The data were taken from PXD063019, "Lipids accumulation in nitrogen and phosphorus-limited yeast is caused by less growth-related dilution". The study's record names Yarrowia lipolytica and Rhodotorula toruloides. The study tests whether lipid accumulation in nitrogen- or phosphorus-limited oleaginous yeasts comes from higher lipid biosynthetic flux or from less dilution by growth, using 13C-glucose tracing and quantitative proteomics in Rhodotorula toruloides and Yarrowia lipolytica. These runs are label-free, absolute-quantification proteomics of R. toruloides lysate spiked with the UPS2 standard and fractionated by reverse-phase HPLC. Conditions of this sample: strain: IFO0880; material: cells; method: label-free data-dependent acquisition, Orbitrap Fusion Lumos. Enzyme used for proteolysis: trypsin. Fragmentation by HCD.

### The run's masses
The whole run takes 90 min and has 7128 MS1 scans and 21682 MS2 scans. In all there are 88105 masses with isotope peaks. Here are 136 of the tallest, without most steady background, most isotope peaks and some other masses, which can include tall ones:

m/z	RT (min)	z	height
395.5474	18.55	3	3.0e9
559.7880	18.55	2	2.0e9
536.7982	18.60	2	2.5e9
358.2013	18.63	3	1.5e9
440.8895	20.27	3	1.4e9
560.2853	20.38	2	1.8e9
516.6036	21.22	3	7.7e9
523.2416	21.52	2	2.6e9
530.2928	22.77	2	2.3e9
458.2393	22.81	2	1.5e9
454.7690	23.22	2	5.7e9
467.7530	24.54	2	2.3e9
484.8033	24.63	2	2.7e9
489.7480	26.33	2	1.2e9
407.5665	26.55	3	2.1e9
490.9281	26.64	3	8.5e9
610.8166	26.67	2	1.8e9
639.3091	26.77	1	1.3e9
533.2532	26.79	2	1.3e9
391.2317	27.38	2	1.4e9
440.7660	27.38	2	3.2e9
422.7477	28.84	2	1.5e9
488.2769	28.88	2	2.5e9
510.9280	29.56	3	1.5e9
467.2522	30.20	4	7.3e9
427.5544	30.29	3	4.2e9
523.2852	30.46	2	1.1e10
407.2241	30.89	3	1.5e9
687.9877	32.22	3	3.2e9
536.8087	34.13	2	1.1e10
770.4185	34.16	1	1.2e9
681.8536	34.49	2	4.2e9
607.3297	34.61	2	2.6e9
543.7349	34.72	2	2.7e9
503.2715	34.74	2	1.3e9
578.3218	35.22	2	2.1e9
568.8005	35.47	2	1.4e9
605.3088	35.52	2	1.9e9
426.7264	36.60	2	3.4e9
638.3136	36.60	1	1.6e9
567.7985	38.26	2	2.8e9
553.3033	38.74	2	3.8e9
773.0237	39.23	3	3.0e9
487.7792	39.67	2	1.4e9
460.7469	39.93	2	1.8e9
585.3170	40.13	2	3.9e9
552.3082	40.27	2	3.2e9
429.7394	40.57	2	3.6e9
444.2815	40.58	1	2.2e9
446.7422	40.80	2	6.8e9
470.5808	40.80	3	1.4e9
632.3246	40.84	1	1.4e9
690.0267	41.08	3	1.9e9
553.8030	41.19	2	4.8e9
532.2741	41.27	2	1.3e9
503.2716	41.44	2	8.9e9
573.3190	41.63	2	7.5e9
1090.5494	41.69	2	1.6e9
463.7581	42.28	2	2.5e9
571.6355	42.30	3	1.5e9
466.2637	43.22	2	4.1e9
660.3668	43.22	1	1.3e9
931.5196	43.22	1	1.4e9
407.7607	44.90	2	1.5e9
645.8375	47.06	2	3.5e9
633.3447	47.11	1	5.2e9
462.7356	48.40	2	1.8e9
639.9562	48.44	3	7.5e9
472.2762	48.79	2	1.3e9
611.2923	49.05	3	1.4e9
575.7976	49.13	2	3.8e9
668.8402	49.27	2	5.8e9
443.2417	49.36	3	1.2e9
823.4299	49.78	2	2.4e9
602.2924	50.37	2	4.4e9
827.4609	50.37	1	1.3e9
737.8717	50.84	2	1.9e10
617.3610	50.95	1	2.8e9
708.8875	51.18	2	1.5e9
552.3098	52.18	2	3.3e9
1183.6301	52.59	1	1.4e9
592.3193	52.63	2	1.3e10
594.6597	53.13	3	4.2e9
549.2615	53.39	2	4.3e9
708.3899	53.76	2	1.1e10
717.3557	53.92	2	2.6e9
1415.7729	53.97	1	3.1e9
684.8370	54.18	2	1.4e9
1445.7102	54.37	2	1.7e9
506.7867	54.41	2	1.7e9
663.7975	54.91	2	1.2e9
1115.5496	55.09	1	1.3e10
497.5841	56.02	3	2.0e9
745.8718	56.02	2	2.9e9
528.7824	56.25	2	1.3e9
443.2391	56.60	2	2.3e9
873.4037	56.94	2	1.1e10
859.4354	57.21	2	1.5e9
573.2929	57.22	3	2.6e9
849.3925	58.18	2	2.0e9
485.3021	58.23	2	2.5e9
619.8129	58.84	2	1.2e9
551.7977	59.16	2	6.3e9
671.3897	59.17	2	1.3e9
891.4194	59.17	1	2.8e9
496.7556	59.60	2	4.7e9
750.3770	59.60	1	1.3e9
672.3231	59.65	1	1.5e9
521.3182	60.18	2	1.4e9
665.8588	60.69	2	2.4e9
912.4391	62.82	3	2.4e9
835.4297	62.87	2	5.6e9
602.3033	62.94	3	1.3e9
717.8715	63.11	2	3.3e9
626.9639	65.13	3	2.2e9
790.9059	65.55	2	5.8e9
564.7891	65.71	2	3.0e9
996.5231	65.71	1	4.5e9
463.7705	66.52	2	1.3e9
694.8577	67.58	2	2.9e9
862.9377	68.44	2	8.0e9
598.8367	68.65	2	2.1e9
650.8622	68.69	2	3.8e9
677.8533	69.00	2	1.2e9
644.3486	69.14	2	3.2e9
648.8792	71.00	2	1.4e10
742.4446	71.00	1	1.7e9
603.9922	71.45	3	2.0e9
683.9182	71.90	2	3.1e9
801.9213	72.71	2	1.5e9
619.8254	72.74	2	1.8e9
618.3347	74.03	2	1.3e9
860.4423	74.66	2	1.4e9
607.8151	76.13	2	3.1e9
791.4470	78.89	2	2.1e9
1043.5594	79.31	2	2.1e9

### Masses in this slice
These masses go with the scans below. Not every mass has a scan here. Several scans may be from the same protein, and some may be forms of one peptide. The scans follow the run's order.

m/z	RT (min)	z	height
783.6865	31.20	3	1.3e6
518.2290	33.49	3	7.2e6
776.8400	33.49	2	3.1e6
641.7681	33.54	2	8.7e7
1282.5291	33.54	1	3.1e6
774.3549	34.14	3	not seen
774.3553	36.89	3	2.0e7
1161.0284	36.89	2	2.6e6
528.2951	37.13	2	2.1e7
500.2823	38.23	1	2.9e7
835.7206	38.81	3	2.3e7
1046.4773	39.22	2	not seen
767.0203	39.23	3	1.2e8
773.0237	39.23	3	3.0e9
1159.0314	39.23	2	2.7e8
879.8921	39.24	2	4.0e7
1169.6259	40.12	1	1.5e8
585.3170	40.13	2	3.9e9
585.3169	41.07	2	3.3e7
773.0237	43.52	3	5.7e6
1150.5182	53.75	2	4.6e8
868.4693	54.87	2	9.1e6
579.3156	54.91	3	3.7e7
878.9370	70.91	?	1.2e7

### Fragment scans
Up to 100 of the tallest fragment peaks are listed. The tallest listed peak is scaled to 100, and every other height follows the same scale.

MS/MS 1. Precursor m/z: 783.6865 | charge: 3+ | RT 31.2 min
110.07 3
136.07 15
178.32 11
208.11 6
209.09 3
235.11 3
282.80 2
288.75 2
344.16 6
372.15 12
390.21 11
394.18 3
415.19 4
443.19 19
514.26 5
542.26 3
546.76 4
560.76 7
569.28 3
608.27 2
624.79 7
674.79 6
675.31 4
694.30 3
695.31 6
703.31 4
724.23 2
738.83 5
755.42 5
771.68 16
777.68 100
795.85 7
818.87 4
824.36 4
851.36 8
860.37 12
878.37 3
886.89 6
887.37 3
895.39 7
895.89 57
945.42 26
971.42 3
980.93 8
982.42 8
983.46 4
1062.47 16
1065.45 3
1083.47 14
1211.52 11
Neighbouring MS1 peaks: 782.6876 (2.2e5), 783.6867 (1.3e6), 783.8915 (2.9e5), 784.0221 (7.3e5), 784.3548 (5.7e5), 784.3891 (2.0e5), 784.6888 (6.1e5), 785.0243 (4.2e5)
What it could be: {"QPYAVAENAGHQTSAESW[Dioxidation]GTGR": "very likely, 90%"}
Source protein: RHTO0S09e01420g1_1 (RHTO0S_09e01420g, A0A061B336)
Annotation: 777.68: precursor-H2O^3, 895.89: y17^2, 945.42: y18^2, 443.19: b4-NH3, 1062.47: y20^2, 136.07: imm. Y, 1083.47: y10, 860.37: y16^2, 372.15: b3-NH3, 390.21: y4, 1211.52: y11, 980.93: y19^2, 851.36: y16-H2O^2, 982.42: y9, 624.79: b12-H2O^2, 795.85: y15^2, 560.76: b11-H2O^2, 895.39: y8, 208.11: b2-H2O, 886.89: y17-H2O^2, 695.31: y6, 674.79: y12^2, 738.83: y14^2, 983.46: b10-H2O, 824.36: y7, 675.31: b13-H2O^2, 703.31: y13^2, 818.87: b16-H2O^2, 542.26: b5-NH3, 878.37: y8-NH3, 971.42: b18-H2O^2, 209.09: b2-NH3, 235.11: int YA, 110.07: imm. H, 1065.45: y10-H2O, 887.37: y17-NH3^2, 394.18: int AGHQ, 694.30: y13-H2O^2, 608.27: y5

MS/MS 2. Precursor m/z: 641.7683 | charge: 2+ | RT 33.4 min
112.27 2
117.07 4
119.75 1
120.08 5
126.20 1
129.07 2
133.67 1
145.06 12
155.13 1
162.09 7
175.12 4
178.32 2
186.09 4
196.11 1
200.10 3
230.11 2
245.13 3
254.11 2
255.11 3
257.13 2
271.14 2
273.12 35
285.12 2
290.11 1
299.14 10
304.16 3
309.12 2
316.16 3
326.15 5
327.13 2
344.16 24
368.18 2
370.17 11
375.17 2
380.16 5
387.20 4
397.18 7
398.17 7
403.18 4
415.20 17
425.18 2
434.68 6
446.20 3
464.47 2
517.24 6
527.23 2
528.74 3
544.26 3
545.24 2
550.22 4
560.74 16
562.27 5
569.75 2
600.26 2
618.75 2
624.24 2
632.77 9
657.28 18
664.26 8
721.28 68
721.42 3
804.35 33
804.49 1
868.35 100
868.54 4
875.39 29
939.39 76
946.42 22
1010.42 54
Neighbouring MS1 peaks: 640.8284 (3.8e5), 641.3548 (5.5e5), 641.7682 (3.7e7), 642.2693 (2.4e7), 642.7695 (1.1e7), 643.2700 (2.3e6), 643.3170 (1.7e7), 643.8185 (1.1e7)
What it could be: {"SGQAAFGNM[Oxidation]C[Nethylmaleimide]R": "near certain, 99%"}
Source protein: RHTO0S09e01420g1_1 (RHTO0S_09e01420g, A0A061B336)
Annotation: 868.35: y6, 939.39: y7, 721.28: y5, 1010.42: y8, 273.12: b3, 804.35: y6-CH4SO, 875.39: y7-CH4SO, 344.16: b4, 946.42: y8-CH4SO, 657.28: y5-CH4SO, 415.20: b5, 145.06: b2, 632.77: precursor-H2O^2, 664.26: y4, 397.18: b5-H2O, 398.17: b5-NH3, 434.68: y6^2, 120.08: imm. F, 326.15: b4-H2O, 562.27: b6, 387.20: a5, 403.18: y2, 175.12: y1, 117.07: a2, 550.22: y3, 186.09: int GQ, 200.10: int QA, 255.11: b3-H2O, 316.16: a4, 245.13: a3, 544.26: b6-H2O, 545.24: b6-NH3, 257.13: int GQA, 327.13: b4-NH3, 271.14: int QAA, 600.26: y4-CH4SO

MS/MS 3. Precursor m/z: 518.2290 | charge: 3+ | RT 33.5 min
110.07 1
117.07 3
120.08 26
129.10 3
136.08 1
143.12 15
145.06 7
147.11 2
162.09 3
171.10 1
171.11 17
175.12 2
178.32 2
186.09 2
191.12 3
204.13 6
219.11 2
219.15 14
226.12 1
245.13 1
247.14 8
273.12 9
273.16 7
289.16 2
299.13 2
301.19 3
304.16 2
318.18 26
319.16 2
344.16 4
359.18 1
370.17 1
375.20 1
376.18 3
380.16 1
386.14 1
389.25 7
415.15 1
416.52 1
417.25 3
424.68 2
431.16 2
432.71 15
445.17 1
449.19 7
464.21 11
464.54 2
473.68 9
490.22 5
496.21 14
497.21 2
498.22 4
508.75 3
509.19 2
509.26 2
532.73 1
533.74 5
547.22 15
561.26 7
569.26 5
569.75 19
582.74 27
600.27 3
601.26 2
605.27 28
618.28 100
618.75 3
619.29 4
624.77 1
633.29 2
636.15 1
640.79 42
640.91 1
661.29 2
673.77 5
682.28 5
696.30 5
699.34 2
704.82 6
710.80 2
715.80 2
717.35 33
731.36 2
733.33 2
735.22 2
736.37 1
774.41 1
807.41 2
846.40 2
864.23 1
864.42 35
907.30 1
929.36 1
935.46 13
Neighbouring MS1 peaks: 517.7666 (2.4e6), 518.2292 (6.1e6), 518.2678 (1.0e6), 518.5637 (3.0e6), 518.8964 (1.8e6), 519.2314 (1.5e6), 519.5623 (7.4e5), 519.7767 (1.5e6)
Relative to scan 2, the neutral mass is about 270.14 Da heavier. Shared peaks include scan 2's b2, b3, b4 and y1. Shifted by that mass, divided by the ion's charge: that scan's y6^2 to 569.75 (y9^2 here).
What it could be: {"SGQAAFGNM[Oxidation]C[Nethylmaleimide]RGGR": "near certain, 99%"}
Source protein: RHTO0S09e01420g1_1 (RHTO0S_09e01420g, A0A061B336)
Annotation: 640.79: y11^2, 605.27: y10^2, 120.08: imm. F, 569.75: y9^2, 496.21: y8^2, 273.12: b3, 145.06: b2, 704.82: y12^2, 696.30: y12-NH3^2, 619.29: b7, 344.16: b4, 117.07: a2, 175.12: y1, 733.33: b8, 289.16: y3, 245.13: a3

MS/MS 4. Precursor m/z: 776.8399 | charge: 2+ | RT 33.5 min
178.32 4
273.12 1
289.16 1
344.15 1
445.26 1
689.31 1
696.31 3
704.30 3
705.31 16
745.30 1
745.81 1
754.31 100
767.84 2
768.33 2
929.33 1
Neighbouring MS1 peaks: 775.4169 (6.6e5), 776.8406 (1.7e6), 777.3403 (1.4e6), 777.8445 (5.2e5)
The same neutral mass as scan 3, at another charge and at about the same time. Recurring here: that scan's b3, b4 and y3.
What it could be: {"SGQAAFGNM[Oxidation]C[Nethylmaleimide]RGGR": "very likely, 90%"}
Source protein: RHTO0S09e01420g1_1 (RHTO0S_09e01420g, A0A061B336)
Annotation: 696.31: y12-NH3^2, 767.84: precursor-H2O^2, 768.33: precursor-NH3^2, 273.12: b3, 289.16: y3, 445.26: y4, 344.15: b4

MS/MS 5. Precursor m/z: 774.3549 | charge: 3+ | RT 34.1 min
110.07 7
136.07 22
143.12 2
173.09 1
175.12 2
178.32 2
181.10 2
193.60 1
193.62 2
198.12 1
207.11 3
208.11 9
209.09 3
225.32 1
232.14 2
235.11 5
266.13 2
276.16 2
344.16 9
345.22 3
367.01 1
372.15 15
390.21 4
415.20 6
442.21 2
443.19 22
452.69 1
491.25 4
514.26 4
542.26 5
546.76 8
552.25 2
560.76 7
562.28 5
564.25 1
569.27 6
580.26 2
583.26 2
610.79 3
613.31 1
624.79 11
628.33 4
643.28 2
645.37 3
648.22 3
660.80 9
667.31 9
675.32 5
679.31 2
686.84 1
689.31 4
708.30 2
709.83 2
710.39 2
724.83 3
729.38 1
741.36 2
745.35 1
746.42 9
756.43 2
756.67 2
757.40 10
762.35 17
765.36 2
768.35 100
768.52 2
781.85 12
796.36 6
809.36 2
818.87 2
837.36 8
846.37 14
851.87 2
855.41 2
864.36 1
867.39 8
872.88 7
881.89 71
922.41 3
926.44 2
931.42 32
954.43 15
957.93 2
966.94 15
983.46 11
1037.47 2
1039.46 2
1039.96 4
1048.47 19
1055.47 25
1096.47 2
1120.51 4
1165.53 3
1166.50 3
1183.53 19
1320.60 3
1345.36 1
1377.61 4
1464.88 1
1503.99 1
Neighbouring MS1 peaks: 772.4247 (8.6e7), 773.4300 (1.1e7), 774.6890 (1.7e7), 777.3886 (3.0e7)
Against scan 1, the neutral mass is about 27.99 Da lighter. Recurring here: scan 1's y4. Shifted by that mass: scan 1's y6 to 667.31, y7 to 796.36, y8 to 867.39, y9 to 954.43, y10 to 1055.47.
What it could be: {"QPYAVAENAGHQTSAESW[Trp->Kynurenin]GTGR": "very likely, 90%"}
Source protein: RHTO0S09e01420g1_1 (RHTO0S_09e01420g, A0A061B336)
Annotation: 768.35: precursor-H2O^3, 881.89: y17^2, 931.42: y18^2, 1055.47: y10, 443.19: b4-NH3, 136.07: imm. Y, 1048.47: y20^2, 1183.53: y11, 954.43: y9, 372.15: b3-NH3, 966.94: y19^2, 846.37: y16^2, 781.85: y15^2, 983.46: b10-H2O, 624.79: b12-H2O^2, 667.31: y6, 208.11: b2-H2O, 660.80: y12^2, 867.39: y8, 837.36: y16-H2O^2, 560.76: b11-H2O^2, 872.88: y17-H2O^2, 110.07: imm. H, 796.36: y7, 675.32: b13-H2O^2, 235.11: int YA, 542.26: b5-NH3, 1120.51: b11-H2O, 390.21: y4, 689.31: y13^2, 1377.61: y13, 1039.96: y20-NH3^2, 922.41: y18-H2O^2, 724.83: y14^2, 1166.50: y11-NH3, 1165.53: y11-H2O, 209.09: b2-NH3, 1320.60: y12, 207.11: int YA-CO, 1039.46: y20-H2O^2, 926.44: b9-H2O, 583.26: y11-H2O^2, 818.87: b16-H2O^2, 232.14: y2, 175.12: y1, 741.36: b7-H2O, 266.13: int HQ, 1037.47: y10-H2O, 442.21: b4-H2O, 198.12: a2

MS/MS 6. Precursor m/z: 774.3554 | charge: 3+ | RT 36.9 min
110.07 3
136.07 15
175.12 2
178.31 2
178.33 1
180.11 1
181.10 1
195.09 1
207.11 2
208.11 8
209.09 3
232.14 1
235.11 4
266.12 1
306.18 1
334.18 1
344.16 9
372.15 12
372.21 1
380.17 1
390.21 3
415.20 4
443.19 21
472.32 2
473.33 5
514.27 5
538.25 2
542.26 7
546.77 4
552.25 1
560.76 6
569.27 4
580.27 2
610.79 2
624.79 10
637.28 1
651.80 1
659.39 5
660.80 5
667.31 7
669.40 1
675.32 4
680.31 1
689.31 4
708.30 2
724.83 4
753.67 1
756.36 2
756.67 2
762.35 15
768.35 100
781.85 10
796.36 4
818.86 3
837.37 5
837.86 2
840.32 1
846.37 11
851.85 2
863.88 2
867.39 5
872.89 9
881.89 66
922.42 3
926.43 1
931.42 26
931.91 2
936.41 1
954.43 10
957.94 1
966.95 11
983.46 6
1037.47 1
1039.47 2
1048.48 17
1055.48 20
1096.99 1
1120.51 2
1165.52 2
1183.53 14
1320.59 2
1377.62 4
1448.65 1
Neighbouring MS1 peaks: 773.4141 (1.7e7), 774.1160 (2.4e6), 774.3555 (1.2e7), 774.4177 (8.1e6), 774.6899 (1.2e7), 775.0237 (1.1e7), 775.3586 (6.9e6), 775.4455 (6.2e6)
The same precursor as scan 5, but 3 min later. Recurring here: scan 5's y13^2, y14^2, y15^2, y16^2, y17^2, y18^2, y19^2 and y20^2.
What it could be: {"QPYAVAENAGHQTSAESW[Trp->Kynurenin]GTGR": "very likely, 85%"}
Source protein: RHTO0S09e01420g1_1 (RHTO0S_09e01420g, A0A061B336)
Annotation: 768.35: precursor-H2O^3, 881.89: y17^2, 931.42: y18^2, 443.19: b4-NH3, 1055.48: y10, 1048.48: y20^2, 136.07: imm. Y, 1183.53: y11, 372.15: b3-NH3, 846.37: y16^2, 966.95: y19^2, 781.85: y15^2, 954.43: y9, 624.79: b12-H2O^2, 872.89: y17-H2O^2, 208.11: b2-H2O, 667.31: y6, 542.26: b5-NH3, 983.46: b10-H2O, 560.76: b11-H2O^2, 660.80: y12^2, 837.37: y16-H2O^2, 867.39: y8, 689.31: y13^2, 796.36: y7, 235.11: int YA, 724.83: y14^2, 1377.62: y13, 675.32: b13-H2O^2, 922.42: y18-H2O^2, 110.07: imm. H, 209.09: b2-NH3, 818.86: b16-H2O^2, 390.21: y4, 1039.47: y20-H2O^2, 1120.51: b11-H2O, 175.12: y1, 837.86: y16-NH3^2, 1320.59: y12, 1165.52: y11-H2O, 207.11: int YA-CO, 680.31: y13-H2O^2, 334.18: int YAV, 957.94: y19-H2O^2, 926.43: b9-H2O, 1448.65: y14, 266.12: int HQ, 651.80: y12-H2O^2, 195.09: int GH, 936.41: y9-H2O, 232.14: y2, 380.17: int NAGH, 1037.47: y10-H2O

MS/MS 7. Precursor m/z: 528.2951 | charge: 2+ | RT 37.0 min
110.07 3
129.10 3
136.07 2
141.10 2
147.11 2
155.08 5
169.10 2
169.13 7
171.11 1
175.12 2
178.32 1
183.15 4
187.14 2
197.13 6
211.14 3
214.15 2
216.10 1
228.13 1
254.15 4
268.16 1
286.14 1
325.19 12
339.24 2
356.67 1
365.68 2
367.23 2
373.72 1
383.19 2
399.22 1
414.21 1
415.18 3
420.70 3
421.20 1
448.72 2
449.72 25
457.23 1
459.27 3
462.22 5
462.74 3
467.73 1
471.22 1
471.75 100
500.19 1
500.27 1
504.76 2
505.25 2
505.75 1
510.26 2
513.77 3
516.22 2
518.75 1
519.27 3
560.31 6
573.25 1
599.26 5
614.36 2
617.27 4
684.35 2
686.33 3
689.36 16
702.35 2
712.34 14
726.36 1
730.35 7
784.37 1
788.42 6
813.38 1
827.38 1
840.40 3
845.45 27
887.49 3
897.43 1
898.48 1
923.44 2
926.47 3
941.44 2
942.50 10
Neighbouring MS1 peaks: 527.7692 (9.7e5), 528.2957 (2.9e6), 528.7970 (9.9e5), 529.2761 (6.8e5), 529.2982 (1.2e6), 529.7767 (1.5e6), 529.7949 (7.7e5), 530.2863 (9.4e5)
What it could be: {"IPGVETANVR": "near certain, 99%"}
Source protein: RHTO0S09e01420g1_1 (RHTO0S_09e01420g, A0A061B336)
Annotation: 471.75: y9^2, 845.45: y8, 689.36: y6, 942.50: y9, 560.31: y5, 788.42: y7, 155.08: int PG, 254.15: int PGV, 183.15: a2, 211.14: b2, 462.74: y9-H2O^2, 459.27: y4, 339.24: a4, 383.19: int PGVE, 175.12: y1, 367.23: b4, 286.14: int GVE, 268.16: b3

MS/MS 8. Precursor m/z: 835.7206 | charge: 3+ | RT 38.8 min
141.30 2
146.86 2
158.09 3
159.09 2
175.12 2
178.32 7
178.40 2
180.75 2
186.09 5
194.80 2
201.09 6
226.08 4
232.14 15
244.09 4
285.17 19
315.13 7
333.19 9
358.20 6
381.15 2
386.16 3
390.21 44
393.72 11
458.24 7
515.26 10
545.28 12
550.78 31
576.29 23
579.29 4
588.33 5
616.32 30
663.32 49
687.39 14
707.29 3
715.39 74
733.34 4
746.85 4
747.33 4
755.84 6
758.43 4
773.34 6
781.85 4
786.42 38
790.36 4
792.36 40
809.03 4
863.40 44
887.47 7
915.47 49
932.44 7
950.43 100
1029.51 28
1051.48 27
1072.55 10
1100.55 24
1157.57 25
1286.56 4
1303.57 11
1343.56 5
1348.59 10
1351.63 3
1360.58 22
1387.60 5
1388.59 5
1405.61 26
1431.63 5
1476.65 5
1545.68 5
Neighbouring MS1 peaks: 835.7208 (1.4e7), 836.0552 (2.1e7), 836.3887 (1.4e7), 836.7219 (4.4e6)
What it could be: not identified

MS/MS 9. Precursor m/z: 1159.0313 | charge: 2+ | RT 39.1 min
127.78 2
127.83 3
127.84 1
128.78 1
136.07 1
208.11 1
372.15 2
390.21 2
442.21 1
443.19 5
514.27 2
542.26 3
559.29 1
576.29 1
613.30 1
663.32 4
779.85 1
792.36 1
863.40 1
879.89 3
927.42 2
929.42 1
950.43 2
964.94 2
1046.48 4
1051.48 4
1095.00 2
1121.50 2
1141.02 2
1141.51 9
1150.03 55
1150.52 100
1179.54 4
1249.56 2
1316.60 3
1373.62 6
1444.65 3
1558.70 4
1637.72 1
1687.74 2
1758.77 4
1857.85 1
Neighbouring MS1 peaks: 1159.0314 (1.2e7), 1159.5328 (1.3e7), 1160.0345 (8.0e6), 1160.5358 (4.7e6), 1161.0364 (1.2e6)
Compared with scan 5, the neutral mass is about 3.99 Da lighter. Recurring here: that scan's y4. Shifted by that mass: scan 5's y6 to 663.32, y7 to 792.36, y8 to 863.40, y9 to 950.43, y10 to 1051.48.
What it could be: {"QPYAVAENAGHQTSAESWGTGR": "near certain, 99%"}
Source protein: RHTO0S09e01420g1_1 (RHTO0S_09e01420g, A0A061B336)
Annotation: 1150.52: precursor-NH3^2, 1150.03: precursor-H2O^2, 1373.62: y13, 443.19: b4-NH3, 1051.48: y10, 1758.77: y17, 1179.54: y11, 1046.48: y20^2, 663.32: y6, 1558.70: y15, 542.26: b5-NH3, 879.89: y17^2, 1444.65: y14, 1316.60: y12, 950.43: y9, 964.94: y19^2, 1687.74: y16, 390.21: y4, 1095.00: y21^2, 1249.56: b12-NH3, 372.15: b3-NH3, 927.42: b9-NH3, 1121.50: b11-NH3, 863.40: y8, 929.42: y18^2, 1637.72: b16-NH3, 613.30: b6-NH3, 136.07: imm. Y, 1857.85: y18, 792.36: y7, 576.29: y5, 559.29: b5, 442.21: b4-H2O, 208.11: b2-H2O, 779.85: y15^2

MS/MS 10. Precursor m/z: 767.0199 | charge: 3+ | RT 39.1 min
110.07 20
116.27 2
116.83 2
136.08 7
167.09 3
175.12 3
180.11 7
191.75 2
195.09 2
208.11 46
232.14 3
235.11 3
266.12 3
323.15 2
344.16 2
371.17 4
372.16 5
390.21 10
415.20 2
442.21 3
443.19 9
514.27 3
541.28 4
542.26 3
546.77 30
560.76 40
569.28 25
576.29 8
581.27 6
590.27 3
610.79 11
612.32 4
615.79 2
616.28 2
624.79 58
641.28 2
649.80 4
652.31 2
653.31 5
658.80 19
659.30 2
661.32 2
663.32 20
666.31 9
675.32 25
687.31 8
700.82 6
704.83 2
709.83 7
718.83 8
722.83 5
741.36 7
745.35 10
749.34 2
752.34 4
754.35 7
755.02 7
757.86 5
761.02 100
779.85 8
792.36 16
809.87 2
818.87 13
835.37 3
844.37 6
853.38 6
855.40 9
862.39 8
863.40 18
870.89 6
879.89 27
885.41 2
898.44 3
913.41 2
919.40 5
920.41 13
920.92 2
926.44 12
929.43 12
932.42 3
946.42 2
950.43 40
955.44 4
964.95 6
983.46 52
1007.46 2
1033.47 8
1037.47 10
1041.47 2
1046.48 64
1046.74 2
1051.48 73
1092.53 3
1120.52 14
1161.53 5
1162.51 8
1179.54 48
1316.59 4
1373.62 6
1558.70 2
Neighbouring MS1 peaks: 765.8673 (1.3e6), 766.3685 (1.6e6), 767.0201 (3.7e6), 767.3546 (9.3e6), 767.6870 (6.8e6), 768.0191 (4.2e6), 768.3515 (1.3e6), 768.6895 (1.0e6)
What it could be: unassigned

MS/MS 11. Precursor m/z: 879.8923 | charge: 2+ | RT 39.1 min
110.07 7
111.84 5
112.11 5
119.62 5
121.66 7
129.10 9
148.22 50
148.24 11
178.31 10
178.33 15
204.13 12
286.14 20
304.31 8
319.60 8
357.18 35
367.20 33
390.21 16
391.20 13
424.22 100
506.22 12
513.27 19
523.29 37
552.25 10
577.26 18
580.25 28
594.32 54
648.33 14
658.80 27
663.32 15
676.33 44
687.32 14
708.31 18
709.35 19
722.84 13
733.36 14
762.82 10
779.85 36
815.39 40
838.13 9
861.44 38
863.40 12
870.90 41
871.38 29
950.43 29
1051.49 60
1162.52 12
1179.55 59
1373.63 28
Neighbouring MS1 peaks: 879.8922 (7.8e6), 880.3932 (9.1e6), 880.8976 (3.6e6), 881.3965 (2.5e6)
Relative to scan 9, the neutral mass is about 558.28 Da lighter. The two peak together, so the shorter may have broken off the longer in the ion source. The peaks in common include that scan's y4, y6, y8, y9, y10, y11, y13 and y15^2.
What it could be: {"AENAGHQTSAESWGTGR": "near certain, 99%"}
Source protein: RHTO0S09e01420g1_1 (RHTO0S_09e01420g, A0A061B336)
Annotation: 1051.49: y10, 1179.55: y11, 870.90: precursor-H2O^2, 779.85: y15^2, 871.38: precursor-NH3^2, 950.43: y9, 1373.63: y13, 580.25: b6, 658.80: y12^2, 708.31: b7, 390.21: y4, 663.32: y6, 687.32: y13^2, 722.84: y14^2, 1162.52: y11-NH3, 863.40: y8, 110.07: imm. H

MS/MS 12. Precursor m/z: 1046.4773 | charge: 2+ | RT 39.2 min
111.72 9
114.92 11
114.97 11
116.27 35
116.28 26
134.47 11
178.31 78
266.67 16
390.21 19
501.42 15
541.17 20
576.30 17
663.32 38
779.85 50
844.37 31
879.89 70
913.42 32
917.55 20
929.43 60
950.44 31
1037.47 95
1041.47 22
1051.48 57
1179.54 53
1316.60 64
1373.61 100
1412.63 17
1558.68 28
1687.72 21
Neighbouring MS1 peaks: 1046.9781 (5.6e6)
Compared with scan 9, the neutral mass is about 225.11 Da lighter. Shared peaks include that scan's y11, y12, y13, y15, y15^2, y16, y17^2 and y18^2.
What it could be: {"YAVAENAGHQTSAESWGTGR": "near certain, 99%"}
Source protein: RHTO0S09e01420g1_1 (RHTO0S_09e01420g, A0A061B336)
Annotation: 1373.61: y13, 1037.47: precursor-H2O^2, 879.89: y17^2, 1316.60: y12, 929.43: y18^2, 1051.48: y10, 1179.54: y11, 779.85: y15^2, 663.32: y6, 913.42: b9, 950.44: y9, 844.37: y16^2, 1558.68: y15, 1041.47: b10, 1687.72: y16, 390.21: y4, 576.30: y5, 1412.63: b14-NH3

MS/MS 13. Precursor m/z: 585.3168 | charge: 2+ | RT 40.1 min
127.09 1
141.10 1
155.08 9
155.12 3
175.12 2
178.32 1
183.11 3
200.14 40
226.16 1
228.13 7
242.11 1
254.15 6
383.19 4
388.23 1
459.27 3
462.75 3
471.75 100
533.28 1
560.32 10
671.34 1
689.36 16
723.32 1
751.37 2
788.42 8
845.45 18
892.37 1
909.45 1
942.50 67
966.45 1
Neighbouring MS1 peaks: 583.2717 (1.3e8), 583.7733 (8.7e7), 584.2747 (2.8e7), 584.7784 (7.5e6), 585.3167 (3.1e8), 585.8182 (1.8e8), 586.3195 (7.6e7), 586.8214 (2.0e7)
Compared with scan 7, the neutral mass is about 114.04 Da heavier. Recurring here: that scan's y1, y4, y5, y6, y7, y8, y9 and y9^2.
What it could be: {"NIPGVETANVR": "near certain, 99%"}
Source protein: RHTO0S09e01420g1_1 (RHTO0S_09e01420g, A0A061B336)
Annotation: 471.75: y9^2, 942.50: y9, 200.14: a2, 845.45: y8, 689.36: y6, 560.32: y5, 155.08: int PG, 788.42: y7, 228.13: b2, 254.15: int PGV, 383.19: int PGVE, 462.75: y9-H2O^2, 459.27: y4, 175.12: y1, 671.34: y6-H2O, 127.09: int PG-CO, 388.23: y3

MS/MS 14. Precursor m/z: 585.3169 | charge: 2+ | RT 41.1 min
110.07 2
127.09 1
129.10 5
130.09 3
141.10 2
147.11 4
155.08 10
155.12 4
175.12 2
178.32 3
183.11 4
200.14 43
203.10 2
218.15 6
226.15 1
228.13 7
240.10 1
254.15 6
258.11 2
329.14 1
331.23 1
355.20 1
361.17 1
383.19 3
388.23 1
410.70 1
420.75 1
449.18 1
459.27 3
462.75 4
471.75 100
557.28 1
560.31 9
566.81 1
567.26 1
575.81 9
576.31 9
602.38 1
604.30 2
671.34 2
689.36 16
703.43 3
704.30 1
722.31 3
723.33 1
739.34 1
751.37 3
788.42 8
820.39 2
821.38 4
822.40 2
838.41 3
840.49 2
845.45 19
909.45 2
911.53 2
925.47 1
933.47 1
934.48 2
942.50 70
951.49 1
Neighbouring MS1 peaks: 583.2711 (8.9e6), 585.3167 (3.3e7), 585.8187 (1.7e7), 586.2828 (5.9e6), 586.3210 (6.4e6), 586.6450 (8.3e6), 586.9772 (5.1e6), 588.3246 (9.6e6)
The same precursor as scan 13. Shared peaks include scan 13's y3, y4, y5, y6, y7, y8, y9 and y9^2.
What it could be: {"NIPGVETANVR": "near certain, 99%"}
Source protein: RHTO0S09e01420g1_1 (RHTO0S_09e01420g, A0A061B336)
Annotation: 471.75: y9^2, 942.50: y9, 200.14: a2, 845.45: y8, 689.36: y6, 155.08: int PG, 576.31: precursor-H2O^2, 560.31: y5, 788.42: y7, 228.13: b2, 254.15: int PGV, 462.75: y9-H2O^2, 459.27: y4, 383.19: int PGVE, 175.12: y1, 671.34: y6-H2O, 127.09: int PG-CO, 388.23: y3, 925.47: y9-NH3

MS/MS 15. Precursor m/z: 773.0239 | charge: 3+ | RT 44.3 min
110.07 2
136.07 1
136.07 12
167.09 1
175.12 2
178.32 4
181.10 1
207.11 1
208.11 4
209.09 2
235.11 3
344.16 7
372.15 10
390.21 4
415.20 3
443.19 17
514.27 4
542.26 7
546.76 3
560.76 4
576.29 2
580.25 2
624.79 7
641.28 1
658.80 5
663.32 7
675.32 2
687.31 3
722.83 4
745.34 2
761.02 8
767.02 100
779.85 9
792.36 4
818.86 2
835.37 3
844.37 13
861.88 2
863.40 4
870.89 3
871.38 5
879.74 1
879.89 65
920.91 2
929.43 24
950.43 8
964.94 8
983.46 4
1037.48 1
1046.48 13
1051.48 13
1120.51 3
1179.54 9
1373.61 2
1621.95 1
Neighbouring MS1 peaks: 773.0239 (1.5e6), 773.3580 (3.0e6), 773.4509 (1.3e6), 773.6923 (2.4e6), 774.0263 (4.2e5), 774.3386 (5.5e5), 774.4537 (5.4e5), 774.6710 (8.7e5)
Same neutral mass as scan 9, in a different charge state, but 5 min later. Recurring here: scan 9's y10, y11, y13, y15^2, y17^2, y18^2, y19^2 and y20^2.
What it could be: {"QPYAVAENAGHQTSAESWGTGR": "near certain, 99%"}
Source protein: RHTO0S09e01420g1_1 (RHTO0S_09e01420g, A0A061B336)
Annotation: 767.02: precursor-H2O^3, 879.89: y17^2, 929.43: y18^2, 443.19: b4-NH3, 1046.48: y20^2, 1051.48: y10, 844.37: y16^2, 136.07: imm. Y, 372.15: b3-NH3, 779.85: y15^2, 1179.54: y11, 964.94: y19^2, 950.43: y9, 624.79: b12-H2O^2, 542.26: b5-NH3, 663.32: y6, 658.80: y12^2, 560.76: b11-H2O^2, 208.11: b2-H2O, 983.46: b10-H2O, 390.21: y4, 722.83: y14^2, 792.36: y7, 863.40: y8, 870.89: y17-H2O^2, 835.37: y16-H2O^2, 1120.51: b11-H2O, 687.31: y13^2, 235.11: int YA, 675.32: b13-H2O^2, 110.07: imm. H, 576.29: y5, 920.91: y18-NH3^2, 1373.61: y13, 209.09: b2-NH3, 175.12: y1, 1037.48: y20-H2O^2, 207.11: int YA-CO

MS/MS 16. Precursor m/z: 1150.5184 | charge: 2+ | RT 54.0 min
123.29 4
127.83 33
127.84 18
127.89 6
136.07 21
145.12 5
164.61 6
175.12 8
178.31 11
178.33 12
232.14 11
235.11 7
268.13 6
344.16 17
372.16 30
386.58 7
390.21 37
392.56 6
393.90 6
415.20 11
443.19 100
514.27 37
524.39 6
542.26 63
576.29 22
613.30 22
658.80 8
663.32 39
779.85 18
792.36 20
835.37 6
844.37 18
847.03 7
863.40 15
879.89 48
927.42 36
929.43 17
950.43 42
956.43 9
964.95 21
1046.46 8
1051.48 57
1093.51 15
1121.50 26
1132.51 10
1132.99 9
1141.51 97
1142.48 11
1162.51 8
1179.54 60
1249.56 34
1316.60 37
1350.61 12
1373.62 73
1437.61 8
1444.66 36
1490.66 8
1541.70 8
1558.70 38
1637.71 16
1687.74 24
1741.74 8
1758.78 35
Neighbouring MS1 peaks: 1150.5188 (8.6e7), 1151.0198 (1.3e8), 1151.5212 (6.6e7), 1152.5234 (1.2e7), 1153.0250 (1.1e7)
Against scan 9, the neutral mass is about 17.03 Da lighter. Recurring here: that scan's y14, y15, y15^2, y16, y17, y17^2, y18^2 and y19^2. Moved by the same mass: that scan's b5 to 542.26.
What it could be: {"[Gln->pyro-Glu]-QPYAVAENAGHQTSAESWGTGR": "near certain, 99%"}
Source protein: RHTO0S09e01420g1_1 (RHTO0S_09e01420g, A0A061B336)
Annotation: 443.19: b4, 1141.51: precursor-H2O^2, 1373.62: y13, 542.26: b5, 1179.54: y11, 1051.48: y10, 879.89: y17^2, 950.43: y9, 663.32: y6, 1558.70: y15, 1316.60: y12, 514.27: a5, 390.21: y4, 1444.66: y14, 927.42: b9, 1758.78: y17, 1249.56: b12, 372.16: b3, 1121.50: b11, 1687.74: y16, 576.29: y5, 613.30: b6, 964.95: y19^2, 136.07: imm. Y, 792.36: y7, 844.37: y16^2, 779.85: y15^2, 929.43: y18^2, 344.16: a3, 1637.71: b16, 863.40: y8, 1093.51: a11, 1350.61: b13, 415.20: a4, 232.14: y2, 956.43: y19-NH3^2, 1490.66: b15-H2O, 175.12: y1, 1741.74: y17-NH3, 658.80: y12^2, 1162.51: y11-NH3, 235.11: int YA, 835.37: y16-H2O^2

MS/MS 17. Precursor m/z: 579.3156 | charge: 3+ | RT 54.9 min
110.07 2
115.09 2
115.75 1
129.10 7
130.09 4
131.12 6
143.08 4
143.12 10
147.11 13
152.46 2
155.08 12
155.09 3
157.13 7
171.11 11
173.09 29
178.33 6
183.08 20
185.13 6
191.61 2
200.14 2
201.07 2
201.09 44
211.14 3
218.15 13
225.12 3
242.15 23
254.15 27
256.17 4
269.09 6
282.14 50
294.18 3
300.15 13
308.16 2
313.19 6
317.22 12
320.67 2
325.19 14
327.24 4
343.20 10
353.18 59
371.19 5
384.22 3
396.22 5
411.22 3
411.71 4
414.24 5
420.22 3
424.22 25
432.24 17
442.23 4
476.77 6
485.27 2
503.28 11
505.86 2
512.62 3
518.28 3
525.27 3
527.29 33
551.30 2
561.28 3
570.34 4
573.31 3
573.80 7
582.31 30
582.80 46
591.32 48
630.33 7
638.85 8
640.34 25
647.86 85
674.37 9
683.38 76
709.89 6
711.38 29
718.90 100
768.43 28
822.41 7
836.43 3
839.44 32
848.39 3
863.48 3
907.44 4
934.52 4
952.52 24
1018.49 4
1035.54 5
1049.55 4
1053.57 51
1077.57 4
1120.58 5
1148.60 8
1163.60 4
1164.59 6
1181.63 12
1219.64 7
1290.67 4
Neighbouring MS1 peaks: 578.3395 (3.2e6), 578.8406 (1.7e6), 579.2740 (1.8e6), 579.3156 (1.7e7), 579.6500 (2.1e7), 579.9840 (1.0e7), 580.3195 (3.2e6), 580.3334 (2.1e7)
What it could be: {"EAVAALQTLQAHADVAK": "near certain, 99%"}
Source protein: RHTO0S09e01420g1_1 (RHTO0S_09e01420g, A0A061B336)
Annotation: 718.90: y14^2, 647.86: y12^2, 683.38: b7, 353.18: b4-H2O, 1053.57: y10, 282.14: b3-H2O, 591.32: y11^2, 582.80: y11-NH3^2, 201.09: b2, 527.29: y10^2, 839.44: y8, 582.31: y11-H2O^2, 711.38: y7, 173.09: a2, 768.43: y15^2, 424.22: b5-H2O, 640.34: y6, 952.52: y9, 242.15: int LQ, 183.08: b2-H2O, 432.24: y4, 218.15: y2, 300.15: b3, 147.11: y1, 317.22: y3, 1181.63: y11, 503.28: y5, 171.11: int AV, 343.20: a4, 143.12: int AV-CO, 674.37: y13-H2O^2, 638.85: y12-H2O^2, 129.10: y1-H2O, 157.13: int AL-CO, 822.41: y8-NH3, 1164.59: y11-NH3, 476.77: y9^2, 313.19: int ALQ, 185.13: int AL, 709.89: y14-H2O^2, 414.24: y4-H2O, 371.19: b4, 256.17: int AAL, 130.09: y1-NH3, 442.23: b5, 1163.60: y11-H2O, 143.08: int AA, 411.71: y8-NH3^2, 573.31: precursor-H2O^3, 518.28: y10-H2O^2, 420.22: y8^2, 512.62: y15^3, 411.22: y8-H2O^2, 320.67: y6^2, 485.27: y5-H2O, 200.14: y2-H2O, 115.09: int AA-CO, 110.07: imm. H

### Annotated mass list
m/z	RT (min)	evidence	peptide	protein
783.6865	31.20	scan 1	QPYAVAENAGHQTSAESW[Dioxidation]GTGR	RHTO0S09e01420g1_1 (A0A061B336)
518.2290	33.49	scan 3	SGQAAFGNM[Oxidation]C[Nethylmaleimide]RGGR	RHTO0S09e01420g1_1 (A0A061B336)
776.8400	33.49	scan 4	SGQAAFGNM[Oxidation]C[Nethylmaleimide]RGGR	RHTO0S09e01420g1_1 (A0A061B336)
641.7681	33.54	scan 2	SGQAAFGNM[Oxidation]C[Nethylmaleimide]R	RHTO0S09e01420g1_1 (A0A061B336)
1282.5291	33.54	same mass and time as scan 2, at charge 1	SGQAAFGNM[Oxidation]C[Nethylmaleimide]R	RHTO0S09e01420g1_1 (A0A061B336)
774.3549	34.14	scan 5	QPYAVAENAGHQTSAESW[Trp->Kynurenin]GTGR	RHTO0S09e01420g1_1 (A0A061B336)
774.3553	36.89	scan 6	QPYAVAENAGHQTSAESW[Trp->Kynurenin]GTGR	RHTO0S09e01420g1_1 (A0A061B336)
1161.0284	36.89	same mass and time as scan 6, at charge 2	QPYAVAENAGHQTSAESW[Trp->Kynurenin]GTGR	RHTO0S09e01420g1_1 (A0A061B336)
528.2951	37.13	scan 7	IPGVETANVR	RHTO0S09e01420g1_1 (A0A061B336)
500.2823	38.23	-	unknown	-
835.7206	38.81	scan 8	unknown	-
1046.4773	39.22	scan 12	YAVAENAGHQTSAESWGTGR	RHTO0S09e01420g1_1 (A0A061B336)
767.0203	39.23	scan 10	unknown	-
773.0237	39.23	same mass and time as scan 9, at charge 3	QPYAVAENAGHQTSAESWGTGR	RHTO0S09e01420g1_1 (A0A061B336)
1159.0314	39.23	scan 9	QPYAVAENAGHQTSAESWGTGR	RHTO0S09e01420g1_1 (A0A061B336)
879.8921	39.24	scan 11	AENAGHQTSAESWGTGR	RHTO0S09e01420g1_1 (A0A061B336)
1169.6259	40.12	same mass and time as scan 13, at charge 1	NIPGVETANVR	RHTO0S09e01420g1_1 (A0A061B336)
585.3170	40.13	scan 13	NIPGVETANVR	RHTO0S09e01420g1_1 (A0A061B336)
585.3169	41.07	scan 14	NIPGVETANVR	RHTO0S09e01420g1_1 (A0A061B336)
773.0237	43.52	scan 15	QPYAVAENAGHQTSAESWGTGR	RHTO0S09e01420g1_1 (A0A061B336)
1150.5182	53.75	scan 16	[Gln->pyro-Glu]-QPYAVAENAGHQTSAESWGTGR	RHTO0S09e01420g1_1 (A0A061B336)
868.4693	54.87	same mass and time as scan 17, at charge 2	EAVAALQTLQAHADVAK	RHTO0S09e01420g1_1 (A0A061B336)
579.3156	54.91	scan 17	EAVAALQTLQAHADVAK	RHTO0S09e01420g1_1 (A0A061B336)
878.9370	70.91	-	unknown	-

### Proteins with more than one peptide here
- Scans 1, 2, 3, 4, 5, 6, 7, 9, 11, 12, 13, 14, 15, 16 and 17: 8 peptides of RHTO0S09e01420g1_1 (RHTO0S_09e01420g, A0A061B336). These scans cover residues 48-69, 85-98, 164-180 and 221-231 of its 373 residues.